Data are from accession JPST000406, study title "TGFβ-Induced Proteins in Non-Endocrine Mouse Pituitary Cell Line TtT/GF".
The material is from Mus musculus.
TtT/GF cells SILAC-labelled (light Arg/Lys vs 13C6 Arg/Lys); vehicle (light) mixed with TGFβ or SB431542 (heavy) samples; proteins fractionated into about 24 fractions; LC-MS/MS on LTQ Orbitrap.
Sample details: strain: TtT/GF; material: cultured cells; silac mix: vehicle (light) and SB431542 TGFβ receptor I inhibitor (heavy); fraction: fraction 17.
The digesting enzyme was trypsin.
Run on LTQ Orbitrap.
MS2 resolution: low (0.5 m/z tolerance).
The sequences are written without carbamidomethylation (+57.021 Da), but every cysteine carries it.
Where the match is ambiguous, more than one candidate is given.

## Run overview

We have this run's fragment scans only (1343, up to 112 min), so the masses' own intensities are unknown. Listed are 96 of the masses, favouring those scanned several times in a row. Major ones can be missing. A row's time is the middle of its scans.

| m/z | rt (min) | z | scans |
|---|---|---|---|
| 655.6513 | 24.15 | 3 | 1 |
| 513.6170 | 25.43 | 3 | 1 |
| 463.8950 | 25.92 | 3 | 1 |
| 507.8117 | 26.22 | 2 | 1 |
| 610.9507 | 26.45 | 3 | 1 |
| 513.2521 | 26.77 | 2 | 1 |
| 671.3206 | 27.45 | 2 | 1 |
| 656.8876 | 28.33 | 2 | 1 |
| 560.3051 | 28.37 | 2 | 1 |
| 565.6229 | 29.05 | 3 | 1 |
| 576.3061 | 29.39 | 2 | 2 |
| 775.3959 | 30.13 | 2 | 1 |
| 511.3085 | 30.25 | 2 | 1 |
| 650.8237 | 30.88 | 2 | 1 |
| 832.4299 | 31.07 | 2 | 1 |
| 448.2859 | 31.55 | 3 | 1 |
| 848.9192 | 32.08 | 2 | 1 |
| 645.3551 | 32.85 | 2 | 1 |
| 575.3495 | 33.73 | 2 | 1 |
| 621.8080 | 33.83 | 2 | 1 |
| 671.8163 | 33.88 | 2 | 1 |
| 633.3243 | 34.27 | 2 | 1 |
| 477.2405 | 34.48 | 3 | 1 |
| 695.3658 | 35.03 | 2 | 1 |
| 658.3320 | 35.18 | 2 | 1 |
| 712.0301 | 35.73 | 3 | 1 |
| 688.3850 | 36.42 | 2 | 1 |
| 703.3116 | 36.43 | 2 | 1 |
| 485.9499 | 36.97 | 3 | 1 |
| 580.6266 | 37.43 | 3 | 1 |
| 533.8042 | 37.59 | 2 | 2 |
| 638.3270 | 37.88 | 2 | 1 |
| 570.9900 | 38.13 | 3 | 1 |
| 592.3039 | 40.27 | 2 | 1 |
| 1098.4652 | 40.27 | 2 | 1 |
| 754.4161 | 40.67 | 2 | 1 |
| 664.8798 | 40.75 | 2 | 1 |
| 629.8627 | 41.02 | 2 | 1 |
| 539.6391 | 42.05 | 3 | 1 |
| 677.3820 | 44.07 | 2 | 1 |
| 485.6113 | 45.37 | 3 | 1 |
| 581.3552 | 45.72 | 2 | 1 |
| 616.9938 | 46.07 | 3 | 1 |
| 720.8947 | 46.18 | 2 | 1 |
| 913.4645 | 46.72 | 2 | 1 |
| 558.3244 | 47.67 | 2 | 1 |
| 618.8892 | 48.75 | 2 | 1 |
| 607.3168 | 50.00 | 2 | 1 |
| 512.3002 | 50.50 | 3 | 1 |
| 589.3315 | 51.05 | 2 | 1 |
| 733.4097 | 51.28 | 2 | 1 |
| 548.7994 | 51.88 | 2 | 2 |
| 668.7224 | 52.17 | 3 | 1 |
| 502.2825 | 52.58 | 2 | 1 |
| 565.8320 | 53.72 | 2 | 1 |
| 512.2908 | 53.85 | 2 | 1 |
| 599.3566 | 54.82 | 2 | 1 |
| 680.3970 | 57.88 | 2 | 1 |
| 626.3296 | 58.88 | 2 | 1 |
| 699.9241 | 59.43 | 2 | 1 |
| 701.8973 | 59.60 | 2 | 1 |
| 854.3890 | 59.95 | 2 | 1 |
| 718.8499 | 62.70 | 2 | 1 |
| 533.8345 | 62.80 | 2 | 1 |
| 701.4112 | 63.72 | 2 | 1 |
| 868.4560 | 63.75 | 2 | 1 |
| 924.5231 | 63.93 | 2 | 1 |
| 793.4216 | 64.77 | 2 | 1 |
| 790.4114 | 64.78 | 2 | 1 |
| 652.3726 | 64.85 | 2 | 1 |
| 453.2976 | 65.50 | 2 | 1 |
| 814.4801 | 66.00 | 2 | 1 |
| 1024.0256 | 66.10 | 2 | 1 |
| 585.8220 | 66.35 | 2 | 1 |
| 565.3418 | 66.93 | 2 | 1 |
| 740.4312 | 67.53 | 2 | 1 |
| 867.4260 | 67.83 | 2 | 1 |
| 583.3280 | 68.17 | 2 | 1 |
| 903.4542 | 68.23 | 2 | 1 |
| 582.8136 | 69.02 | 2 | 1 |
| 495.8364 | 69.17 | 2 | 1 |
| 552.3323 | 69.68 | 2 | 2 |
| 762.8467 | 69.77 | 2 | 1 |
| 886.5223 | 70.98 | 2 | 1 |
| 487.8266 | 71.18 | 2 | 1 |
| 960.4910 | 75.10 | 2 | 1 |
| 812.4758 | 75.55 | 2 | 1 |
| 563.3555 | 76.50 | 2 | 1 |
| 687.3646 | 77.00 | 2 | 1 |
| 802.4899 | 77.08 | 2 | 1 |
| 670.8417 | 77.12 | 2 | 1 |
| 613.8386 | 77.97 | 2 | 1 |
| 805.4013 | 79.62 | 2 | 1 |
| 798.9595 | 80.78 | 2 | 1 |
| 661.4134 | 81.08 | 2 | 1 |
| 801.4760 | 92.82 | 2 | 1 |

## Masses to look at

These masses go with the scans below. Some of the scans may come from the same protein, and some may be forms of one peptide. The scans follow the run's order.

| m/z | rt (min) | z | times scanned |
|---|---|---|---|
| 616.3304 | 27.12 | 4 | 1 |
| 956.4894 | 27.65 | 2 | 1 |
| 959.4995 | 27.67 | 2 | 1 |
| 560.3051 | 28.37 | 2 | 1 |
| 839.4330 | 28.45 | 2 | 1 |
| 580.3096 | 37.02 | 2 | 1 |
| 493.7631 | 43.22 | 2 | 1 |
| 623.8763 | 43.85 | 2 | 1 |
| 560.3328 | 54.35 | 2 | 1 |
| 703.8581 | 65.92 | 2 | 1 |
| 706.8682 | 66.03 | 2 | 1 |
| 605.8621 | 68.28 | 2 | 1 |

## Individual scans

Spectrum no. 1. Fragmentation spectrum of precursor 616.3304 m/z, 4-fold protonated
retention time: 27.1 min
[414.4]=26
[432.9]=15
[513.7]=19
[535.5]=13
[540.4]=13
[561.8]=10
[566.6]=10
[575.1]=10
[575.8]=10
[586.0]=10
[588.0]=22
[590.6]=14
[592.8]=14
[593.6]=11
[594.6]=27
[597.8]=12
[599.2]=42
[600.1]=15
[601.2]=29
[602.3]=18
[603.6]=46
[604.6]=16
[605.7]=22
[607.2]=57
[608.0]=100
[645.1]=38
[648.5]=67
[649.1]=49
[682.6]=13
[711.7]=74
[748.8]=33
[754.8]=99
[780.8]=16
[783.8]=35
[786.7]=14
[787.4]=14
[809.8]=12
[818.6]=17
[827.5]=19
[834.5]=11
Peak identities: nothing assigned
Peptide call: no confident match

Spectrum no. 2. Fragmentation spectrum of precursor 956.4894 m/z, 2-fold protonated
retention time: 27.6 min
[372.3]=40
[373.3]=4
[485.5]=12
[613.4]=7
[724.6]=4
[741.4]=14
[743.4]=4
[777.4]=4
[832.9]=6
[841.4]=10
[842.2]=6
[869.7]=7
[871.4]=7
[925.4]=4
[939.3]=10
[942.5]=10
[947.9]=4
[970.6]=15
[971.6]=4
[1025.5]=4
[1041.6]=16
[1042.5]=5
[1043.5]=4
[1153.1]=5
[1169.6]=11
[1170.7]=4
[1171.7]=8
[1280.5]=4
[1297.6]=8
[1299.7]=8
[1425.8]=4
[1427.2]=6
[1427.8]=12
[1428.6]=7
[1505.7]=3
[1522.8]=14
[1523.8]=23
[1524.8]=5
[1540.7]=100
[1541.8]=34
Peak identities: 372.3 y3 | 485.5 y4 | 613.4 y5 | 741.4 y6 | 869.7 y7 | 970.6 y8 | 1041.6 y9 | 1169.6 y10 | 1297.6 y11 | 1425.8 y12 | 777.4 y13²⁺ | 841.4 y14²⁺ | 743.4 b6 | 871.4 b7 | 942.5 b8 | 1043.5 b9 | 1171.7 b10 | 1299.7 b11 | 1427.8 b12 | 1540.7 b13 | 925.4 b8-NH3 | 1025.5 b9-H2O | 1522.8 b13-H2O | 1523.8 b13-NH3 | 373.3 y3+i | 971.6 y8+i | 1042.5 y9+i | 1170.7 y10+i | 1428.6 b12+i | 1524.8 b13-NH3+i | 1541.8 b13+i
Peptide call: VMQQQQQATQQQLPQK (prob. 99%)

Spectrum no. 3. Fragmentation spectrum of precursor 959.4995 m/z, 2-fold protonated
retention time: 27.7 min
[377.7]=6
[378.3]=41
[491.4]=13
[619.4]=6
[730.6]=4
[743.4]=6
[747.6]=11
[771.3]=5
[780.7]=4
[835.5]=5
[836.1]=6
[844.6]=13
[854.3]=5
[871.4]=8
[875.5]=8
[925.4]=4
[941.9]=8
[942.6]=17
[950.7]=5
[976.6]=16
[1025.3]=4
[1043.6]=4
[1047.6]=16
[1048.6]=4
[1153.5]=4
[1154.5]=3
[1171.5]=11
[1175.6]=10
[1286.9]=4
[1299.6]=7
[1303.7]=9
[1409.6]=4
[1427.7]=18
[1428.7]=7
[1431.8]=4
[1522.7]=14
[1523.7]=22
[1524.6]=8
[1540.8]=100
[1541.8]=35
Relative to scan 2, this peptide measures about 6.02 Da heavier. The peaks in common include that scan's b6, b7, b8, b9, b10, b11, b12 and b13. Moved by the same mass: scan 2's y3 to 378.3, y4 to 491.4, y5 to 619.4, y6 to 747.6, y7 to 875.5.
Peak identities: 378.3 y3 | 491.4 y4 | 619.4 y5 | 747.6 y6 | 875.5 y7 | 976.6 y8 | 1047.6 y9 | 1175.6 y10 | 1303.7 y11 | 1431.8 y12 | 780.7 y13²⁺ | 844.6 y14²⁺ | 743.4 b6 | 871.4 b7 | 942.6 b8 | 1043.6 b9 | 1171.5 b10 | 1299.6 b11 | 1427.7 b12 | 1540.8 b13 | 1286.9 y11-NH3 | 835.5 y14-H2O²⁺ | 854.3 b7-NH3 | 925.4 b8-NH3 | 1025.3 b9-H2O | 1153.5 b10-H2O | 1409.6 b12-H2O | 1522.7 b13-H2O | 1523.7 b13-NH3 | 950.7 prec-H2O²⁺ | 1048.6 y9+i | 1428.7 b12+i | 1524.6 b13-NH3+i | 1541.8 b13+i
Peptide call: VMQQQQQATQQQLPQK[Label:13C(6)] (prob. 99%)

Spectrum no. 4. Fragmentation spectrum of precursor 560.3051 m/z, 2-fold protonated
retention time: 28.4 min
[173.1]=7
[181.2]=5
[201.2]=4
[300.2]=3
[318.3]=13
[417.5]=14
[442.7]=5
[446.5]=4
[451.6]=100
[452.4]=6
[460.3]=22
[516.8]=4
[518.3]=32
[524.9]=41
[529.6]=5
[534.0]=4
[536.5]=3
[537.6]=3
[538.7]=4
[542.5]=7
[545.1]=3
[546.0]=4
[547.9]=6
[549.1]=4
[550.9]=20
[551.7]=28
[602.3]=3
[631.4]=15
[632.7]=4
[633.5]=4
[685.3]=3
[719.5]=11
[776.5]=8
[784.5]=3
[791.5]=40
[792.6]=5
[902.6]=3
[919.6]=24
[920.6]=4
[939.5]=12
Peak identities: 181.2 y1 | 318.3 y2 | 417.5 y3 | 518.3 y4 | 631.4 y5 | 791.5 y6 | 919.6 y7 | 460.3 y7²⁺ | 516.8 y8²⁺ | 201.2 b2 | 602.3 b5 | 939.5 b8 | 300.2 y2-H2O | 902.6 y7-NH3 | 451.6 y7-H2O²⁺ | 685.3 b6-H2O | 784.5 b7-H2O | 551.7 prec-H2O²⁺ | 792.6 y6+i | 920.6 y7+i
Peptide call: SIQCLTVHR[Label:13C(6)] (prob. 99%)

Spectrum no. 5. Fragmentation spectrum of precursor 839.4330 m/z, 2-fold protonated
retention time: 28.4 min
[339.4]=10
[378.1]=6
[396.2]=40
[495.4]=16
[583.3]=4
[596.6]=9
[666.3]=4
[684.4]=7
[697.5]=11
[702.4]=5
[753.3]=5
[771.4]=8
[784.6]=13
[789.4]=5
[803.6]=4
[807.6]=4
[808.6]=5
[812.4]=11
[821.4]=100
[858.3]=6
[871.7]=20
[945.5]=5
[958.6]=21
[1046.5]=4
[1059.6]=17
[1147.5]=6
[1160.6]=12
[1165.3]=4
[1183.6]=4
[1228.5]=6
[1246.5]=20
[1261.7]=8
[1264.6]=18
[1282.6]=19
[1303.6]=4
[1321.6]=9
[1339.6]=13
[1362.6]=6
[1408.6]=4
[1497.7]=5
Peak identities: 339.4 y3 | 396.2 y4 | 495.4 y5 | 596.6 y6 | 697.5 y7 | 784.6 y8 | 871.7 y9 | 958.6 y10 | 1059.6 y11 | 1160.6 y12 | 1261.7 y13 | 1362.6 y14 | 807.6 b8 | 1183.6 b12 | 1282.6 b13 | 1339.6 b14 | 1497.7 b16 | 702.4 b7-H2O | 1264.6 b13-H2O | 1321.6 b14-H2O | 1408.6 b15-H2O
Peptide call: TTITTTTSSSTTVGSAR[Label:13C(6)] (prob. 99%)

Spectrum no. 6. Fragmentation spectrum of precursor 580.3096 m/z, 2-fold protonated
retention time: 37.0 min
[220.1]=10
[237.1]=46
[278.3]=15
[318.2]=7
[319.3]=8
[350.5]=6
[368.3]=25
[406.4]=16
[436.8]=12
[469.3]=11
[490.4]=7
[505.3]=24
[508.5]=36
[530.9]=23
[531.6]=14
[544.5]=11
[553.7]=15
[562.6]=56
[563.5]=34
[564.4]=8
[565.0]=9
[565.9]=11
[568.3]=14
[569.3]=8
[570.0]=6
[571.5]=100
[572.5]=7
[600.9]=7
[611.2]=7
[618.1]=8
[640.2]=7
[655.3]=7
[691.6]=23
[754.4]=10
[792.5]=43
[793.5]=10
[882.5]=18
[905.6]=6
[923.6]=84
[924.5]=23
Peak identities: 278.3 y2 | 406.4 y3 | 505.3 y4 | 691.6 y5 | 792.5 y6 | 923.6 y7 | 530.9 y8²⁺ | 237.1 b2 | 368.3 b3 | 469.3 b4 | 655.3 b5 | 754.4 b6 | 882.5 b7 | 490.4 b8²⁺ | 905.6 y7-H2O | 571.5 prec-H2O²⁺ | 793.5 y6+i | 924.5 y7+i
Peptide call: VHMTWVQPR[Label:13C(6)] (prob. 99%)

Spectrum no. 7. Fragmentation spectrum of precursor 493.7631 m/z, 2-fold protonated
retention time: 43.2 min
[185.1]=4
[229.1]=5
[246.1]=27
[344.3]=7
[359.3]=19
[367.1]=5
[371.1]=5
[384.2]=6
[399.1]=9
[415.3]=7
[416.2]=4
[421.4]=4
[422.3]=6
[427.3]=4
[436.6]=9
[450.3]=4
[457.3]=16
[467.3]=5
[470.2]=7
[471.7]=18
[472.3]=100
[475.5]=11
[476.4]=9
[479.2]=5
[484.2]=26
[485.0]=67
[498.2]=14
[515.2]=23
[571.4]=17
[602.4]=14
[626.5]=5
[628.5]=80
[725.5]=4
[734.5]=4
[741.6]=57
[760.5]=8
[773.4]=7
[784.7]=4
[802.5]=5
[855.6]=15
Peak identities: 344.3 y2 | 415.3 y3 | 472.3 y4 | 571.4 y5 | 628.5 y6 | 741.6 y7 | 855.6 y8 | 246.1 b2 | 359.3 b3 | 515.2 b5 | 229.1 b2-NH3 | 399.1 b4-NH3 | 498.2 b5-NH3 | 626.5 b7-NH3 | 485.0 prec-H2O²⁺
Peptide call: MNLGVGAYR[Label:13C(6)] (prob. 99%)

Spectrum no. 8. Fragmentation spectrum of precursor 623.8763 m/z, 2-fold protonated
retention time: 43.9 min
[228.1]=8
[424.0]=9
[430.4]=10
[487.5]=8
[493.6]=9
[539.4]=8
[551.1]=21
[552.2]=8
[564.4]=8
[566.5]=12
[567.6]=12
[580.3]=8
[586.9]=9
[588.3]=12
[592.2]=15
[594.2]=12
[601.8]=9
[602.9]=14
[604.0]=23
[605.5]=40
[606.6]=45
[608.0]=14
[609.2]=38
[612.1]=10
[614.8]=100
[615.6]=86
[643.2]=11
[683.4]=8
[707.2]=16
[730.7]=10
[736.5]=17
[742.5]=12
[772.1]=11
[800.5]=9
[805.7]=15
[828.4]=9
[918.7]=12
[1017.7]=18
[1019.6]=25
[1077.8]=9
Peak identities: 918.7 y8 | 1019.6 y9 | 228.1 b2 | 643.2 b6 | 424.0 b4-H2O | 614.8 prec-H2O²⁺
Peptide call: VQTLSNQPLLK[Label:13C(6)] (prob. 35%); alternatively none of these (prob. 65%)

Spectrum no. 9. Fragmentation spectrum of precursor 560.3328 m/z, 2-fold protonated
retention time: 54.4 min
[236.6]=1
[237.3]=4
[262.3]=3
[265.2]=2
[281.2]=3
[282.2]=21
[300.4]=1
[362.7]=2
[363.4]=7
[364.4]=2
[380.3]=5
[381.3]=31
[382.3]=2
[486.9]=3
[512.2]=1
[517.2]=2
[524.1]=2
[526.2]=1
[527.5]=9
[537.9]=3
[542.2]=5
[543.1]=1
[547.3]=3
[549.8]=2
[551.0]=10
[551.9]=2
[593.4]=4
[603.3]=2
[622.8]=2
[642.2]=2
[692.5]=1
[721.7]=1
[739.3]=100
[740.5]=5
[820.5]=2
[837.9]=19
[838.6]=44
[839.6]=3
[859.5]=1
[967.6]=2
Peak identities: 527.5 y4 | 739.3 y6 | 838.6 y7 | 486.9 y8²⁺ | 282.2 b2 | 381.3 b3 | 593.4 b5 | 967.6 b8 | 363.4 b3-H2O | 551.0 prec-H2O²⁺ | 382.3 b3+i | 839.6 y7+i
Peptide call: FK[Label:13C(6)]VPDVQFK[Label:13C(6)] (prob. 99%)

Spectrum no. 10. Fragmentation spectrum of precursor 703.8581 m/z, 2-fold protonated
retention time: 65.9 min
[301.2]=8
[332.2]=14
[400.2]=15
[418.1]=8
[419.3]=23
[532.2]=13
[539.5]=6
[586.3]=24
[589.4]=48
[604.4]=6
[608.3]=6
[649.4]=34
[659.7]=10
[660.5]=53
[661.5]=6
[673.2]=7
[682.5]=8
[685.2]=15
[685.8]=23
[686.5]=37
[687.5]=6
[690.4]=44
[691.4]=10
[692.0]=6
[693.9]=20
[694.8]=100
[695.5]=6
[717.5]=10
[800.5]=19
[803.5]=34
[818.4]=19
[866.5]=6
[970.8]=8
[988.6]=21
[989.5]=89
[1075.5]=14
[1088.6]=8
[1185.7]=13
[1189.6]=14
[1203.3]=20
Peak identities: 332.2 y4 | 419.3 y5 | 532.2 y6 | 589.4 y7 | 690.4 y8 | 803.5 y9 | 989.5 y10 | 1088.6 y11 | 1189.6 y12 | 418.1 b4 | 604.4 b5 | 717.5 b6 | 818.4 b7 | 988.6 b9 | 1075.5 b10 | 301.2 b3-H2O | 400.2 b4-H2O | 586.3 b5-H2O | 800.5 b7-H2O | 1185.7 b12-H2O | 694.8 prec-H2O²⁺ | 691.4 y8+i
Peptide call: GCTVWLTGLSGAGK (prob. 99%)

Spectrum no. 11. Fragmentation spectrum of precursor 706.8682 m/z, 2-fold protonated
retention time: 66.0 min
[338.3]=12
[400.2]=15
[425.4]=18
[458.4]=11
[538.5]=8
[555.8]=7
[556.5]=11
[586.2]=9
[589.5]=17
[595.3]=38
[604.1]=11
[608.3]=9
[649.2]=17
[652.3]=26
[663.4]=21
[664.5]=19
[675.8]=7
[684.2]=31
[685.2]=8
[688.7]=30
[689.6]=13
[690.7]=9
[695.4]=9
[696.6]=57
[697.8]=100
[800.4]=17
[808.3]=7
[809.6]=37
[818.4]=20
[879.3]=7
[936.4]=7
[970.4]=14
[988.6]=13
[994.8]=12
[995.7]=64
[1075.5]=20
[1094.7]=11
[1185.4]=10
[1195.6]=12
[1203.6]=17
Compared with scan 10, this peptide measures about 6.02 Da heavier. Shared peaks include scan 10's b5, b7, b9 and b10. Shifted by that mass: scan 10's y4 to 338.3, y5 to 425.4, y6 to 538.5, y7 to 595.3, y8 to 696.6.
Peak identities: 338.3 y4 | 425.4 y5 | 538.5 y6 | 595.3 y7 | 696.6 y8 | 809.6 y9 | 995.7 y10 | 1094.7 y11 | 1195.6 y12 | 604.1 b5 | 818.4 b7 | 988.6 b9 | 1075.5 b10 | 1203.6 b12 | 400.2 b4-H2O | 586.2 b5-H2O | 800.4 b7-H2O | 970.4 b9-H2O | 697.8 prec-H2O²⁺
Peptide call: GCTVWLTGLSGAGK[Label:13C(6)] (prob. 99%)

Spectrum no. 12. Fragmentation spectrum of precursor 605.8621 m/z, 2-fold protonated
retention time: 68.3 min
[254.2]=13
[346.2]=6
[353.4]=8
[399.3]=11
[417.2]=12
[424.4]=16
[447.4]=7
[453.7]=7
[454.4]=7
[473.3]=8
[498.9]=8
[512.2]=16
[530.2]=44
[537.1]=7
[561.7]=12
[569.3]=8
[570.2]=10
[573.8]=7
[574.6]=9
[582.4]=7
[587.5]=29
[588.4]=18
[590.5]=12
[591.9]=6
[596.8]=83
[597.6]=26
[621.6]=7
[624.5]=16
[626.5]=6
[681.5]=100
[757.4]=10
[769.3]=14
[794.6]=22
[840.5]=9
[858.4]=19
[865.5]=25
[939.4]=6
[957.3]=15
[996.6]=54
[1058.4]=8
Peak identities: 587.5 y5 | 624.5 b6 | 681.5 b7 | 794.6 b8 | 454.4 b9²⁺ | 399.3 y3-H2O | 569.3 y5-H2O | 865.5 y8-H2O | 596.8 prec-H2O²⁺
Peptide call: VEVKAPGIIER (prob. 65%); alternatively none of these (prob. 35%)

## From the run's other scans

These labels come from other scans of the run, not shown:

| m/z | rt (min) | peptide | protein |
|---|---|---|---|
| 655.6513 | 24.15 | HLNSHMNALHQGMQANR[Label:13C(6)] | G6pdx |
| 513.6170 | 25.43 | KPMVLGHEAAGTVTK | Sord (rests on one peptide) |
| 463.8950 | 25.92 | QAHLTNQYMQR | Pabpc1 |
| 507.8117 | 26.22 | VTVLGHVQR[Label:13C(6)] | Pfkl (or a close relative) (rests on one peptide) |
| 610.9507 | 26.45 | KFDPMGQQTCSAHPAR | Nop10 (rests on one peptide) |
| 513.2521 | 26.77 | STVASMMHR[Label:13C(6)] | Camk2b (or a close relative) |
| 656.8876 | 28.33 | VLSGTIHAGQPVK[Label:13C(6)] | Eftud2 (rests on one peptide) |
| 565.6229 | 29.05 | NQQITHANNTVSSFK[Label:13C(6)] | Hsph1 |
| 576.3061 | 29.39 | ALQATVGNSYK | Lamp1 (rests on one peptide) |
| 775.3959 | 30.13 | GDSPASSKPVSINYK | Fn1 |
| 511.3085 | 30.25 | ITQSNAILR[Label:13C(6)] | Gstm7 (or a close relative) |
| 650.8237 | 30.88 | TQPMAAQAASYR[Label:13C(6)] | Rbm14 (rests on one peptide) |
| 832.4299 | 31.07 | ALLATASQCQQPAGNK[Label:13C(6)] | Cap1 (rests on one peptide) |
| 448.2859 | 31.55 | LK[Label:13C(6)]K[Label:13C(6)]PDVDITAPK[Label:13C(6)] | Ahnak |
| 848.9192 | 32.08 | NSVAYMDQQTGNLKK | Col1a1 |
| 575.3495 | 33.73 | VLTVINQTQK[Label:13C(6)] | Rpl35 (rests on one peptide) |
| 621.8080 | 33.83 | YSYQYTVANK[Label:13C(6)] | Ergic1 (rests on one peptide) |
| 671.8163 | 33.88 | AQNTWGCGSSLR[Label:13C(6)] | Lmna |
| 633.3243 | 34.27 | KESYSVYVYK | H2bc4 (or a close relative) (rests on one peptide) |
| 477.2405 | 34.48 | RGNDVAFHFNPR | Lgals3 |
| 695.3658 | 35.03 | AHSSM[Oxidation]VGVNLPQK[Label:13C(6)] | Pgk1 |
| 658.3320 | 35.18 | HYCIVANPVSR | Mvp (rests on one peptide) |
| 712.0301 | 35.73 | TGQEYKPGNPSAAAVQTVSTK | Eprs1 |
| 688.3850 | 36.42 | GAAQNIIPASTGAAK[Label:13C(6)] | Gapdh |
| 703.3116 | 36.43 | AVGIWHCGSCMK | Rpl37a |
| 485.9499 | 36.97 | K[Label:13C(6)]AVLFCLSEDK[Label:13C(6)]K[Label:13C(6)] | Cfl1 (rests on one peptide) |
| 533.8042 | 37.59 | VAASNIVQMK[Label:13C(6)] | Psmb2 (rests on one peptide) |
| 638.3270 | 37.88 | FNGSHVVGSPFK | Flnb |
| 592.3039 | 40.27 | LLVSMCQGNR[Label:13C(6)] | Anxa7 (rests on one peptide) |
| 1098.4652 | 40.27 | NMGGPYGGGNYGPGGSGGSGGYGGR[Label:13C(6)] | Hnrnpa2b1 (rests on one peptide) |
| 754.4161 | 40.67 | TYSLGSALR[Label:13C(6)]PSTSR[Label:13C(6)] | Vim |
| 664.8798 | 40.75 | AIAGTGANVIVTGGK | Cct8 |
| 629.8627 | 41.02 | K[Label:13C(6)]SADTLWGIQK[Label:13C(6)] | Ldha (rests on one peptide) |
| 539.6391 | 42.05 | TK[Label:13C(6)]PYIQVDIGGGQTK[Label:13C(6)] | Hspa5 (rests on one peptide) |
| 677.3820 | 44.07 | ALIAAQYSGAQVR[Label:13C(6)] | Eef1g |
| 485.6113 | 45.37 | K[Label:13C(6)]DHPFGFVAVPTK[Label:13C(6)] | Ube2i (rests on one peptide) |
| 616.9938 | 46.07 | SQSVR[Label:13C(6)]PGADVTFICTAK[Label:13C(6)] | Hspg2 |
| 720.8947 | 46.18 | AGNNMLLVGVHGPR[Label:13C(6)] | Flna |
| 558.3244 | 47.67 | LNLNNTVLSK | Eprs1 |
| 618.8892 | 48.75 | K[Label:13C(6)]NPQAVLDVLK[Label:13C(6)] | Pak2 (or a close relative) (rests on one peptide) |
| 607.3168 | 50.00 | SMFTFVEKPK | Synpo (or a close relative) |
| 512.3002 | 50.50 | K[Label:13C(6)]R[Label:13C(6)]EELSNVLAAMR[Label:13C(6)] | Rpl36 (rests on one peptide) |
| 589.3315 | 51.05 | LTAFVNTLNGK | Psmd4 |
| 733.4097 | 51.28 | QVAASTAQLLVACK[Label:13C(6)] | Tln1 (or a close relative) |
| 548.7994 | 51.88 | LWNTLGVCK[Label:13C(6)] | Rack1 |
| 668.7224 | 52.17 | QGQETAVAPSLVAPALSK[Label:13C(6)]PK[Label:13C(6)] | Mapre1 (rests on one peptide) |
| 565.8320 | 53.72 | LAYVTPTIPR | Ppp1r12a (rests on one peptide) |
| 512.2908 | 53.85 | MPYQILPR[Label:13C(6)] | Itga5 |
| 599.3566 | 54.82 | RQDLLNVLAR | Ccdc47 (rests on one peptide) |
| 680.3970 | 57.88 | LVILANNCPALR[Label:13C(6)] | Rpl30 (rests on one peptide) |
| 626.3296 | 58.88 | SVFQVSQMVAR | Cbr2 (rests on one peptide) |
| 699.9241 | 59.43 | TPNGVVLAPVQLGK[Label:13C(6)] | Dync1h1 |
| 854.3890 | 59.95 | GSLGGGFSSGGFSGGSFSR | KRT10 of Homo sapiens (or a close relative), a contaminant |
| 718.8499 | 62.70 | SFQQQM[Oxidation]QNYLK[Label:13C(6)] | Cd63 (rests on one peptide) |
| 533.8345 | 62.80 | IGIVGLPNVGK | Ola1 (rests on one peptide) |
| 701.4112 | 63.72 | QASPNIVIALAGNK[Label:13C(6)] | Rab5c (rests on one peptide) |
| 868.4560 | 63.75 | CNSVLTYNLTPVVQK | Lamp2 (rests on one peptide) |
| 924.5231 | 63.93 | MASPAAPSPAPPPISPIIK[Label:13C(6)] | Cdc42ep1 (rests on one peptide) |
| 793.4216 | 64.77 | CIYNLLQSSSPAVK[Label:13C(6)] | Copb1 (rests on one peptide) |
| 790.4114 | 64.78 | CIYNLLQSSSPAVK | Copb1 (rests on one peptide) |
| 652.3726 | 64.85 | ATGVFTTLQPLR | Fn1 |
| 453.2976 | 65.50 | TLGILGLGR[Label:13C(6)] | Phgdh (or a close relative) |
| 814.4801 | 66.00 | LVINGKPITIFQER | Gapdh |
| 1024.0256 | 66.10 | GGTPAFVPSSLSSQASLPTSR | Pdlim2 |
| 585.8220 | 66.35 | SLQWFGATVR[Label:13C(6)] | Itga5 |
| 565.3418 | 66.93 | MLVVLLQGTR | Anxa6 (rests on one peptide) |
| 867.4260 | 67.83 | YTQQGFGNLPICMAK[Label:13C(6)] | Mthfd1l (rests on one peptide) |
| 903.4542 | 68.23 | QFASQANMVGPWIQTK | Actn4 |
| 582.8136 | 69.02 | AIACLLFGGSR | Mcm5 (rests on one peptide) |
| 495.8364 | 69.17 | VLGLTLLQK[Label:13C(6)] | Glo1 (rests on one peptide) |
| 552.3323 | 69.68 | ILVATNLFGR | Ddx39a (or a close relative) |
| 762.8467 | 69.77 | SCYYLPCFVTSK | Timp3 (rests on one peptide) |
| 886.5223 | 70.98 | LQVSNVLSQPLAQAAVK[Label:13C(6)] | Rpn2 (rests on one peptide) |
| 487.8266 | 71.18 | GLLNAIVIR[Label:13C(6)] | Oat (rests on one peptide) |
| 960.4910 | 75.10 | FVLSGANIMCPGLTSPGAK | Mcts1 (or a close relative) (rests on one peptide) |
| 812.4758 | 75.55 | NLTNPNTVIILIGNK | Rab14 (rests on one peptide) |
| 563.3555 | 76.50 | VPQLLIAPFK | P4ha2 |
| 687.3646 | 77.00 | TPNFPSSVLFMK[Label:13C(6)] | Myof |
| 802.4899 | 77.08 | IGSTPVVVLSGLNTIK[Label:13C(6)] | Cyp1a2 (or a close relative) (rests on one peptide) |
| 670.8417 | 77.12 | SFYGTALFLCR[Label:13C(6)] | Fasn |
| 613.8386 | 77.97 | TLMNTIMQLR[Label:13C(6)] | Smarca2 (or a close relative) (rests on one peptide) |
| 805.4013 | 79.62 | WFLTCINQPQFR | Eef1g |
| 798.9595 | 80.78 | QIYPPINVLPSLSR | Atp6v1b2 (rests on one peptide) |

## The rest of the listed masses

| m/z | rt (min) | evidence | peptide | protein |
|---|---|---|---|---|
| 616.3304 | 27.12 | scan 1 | unlabelled | - |
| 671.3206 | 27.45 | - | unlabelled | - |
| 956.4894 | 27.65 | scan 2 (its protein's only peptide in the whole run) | VMQQQQQATQQQLPQK | Sf3a1 (rests on one peptide) |
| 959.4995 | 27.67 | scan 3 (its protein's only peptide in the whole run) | VMQQQQQATQQQLPQK[Label:13C(6)] | Sf3a1 (rests on one peptide) |
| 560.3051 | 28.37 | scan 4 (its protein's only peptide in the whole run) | SIQCLTVHR[Label:13C(6)] | Wdr1 (rests on one peptide) |
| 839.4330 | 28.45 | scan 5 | TTITTTTSSSTTVGSAR[Label:13C(6)] | Myadm |
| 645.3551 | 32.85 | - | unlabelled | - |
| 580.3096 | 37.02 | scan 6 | VHMTWVQPR[Label:13C(6)] | Psmd13 |
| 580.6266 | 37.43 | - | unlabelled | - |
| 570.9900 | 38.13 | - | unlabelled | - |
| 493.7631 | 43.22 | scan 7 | MNLGVGAYR[Label:13C(6)] | Got2 |
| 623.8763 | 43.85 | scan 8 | VQTLSNQPLLK[Label:13C(6)] (only a guess) | Ccar2, if the peptide is right |
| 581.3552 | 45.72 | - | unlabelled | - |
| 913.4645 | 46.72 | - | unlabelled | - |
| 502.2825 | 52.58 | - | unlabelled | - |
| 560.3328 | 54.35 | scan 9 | FK[Label:13C(6)]VPDVQFK[Label:13C(6)] | Ahnak |
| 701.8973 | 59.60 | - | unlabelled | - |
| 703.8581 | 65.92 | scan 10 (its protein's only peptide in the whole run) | GCTVWLTGLSGAGK | Papss1 (or a close relative) (rests on one peptide) |
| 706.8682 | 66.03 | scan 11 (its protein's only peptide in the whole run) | GCTVWLTGLSGAGK[Label:13C(6)] | Papss1 (or a close relative) (rests on one peptide) |
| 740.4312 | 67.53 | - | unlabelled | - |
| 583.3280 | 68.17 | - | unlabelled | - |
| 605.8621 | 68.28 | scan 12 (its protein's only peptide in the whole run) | VEVKAPGIIER (uncertain) | ATP synthase subunit alpha (Q3U452), if the peptide is right (rests on one peptide) |
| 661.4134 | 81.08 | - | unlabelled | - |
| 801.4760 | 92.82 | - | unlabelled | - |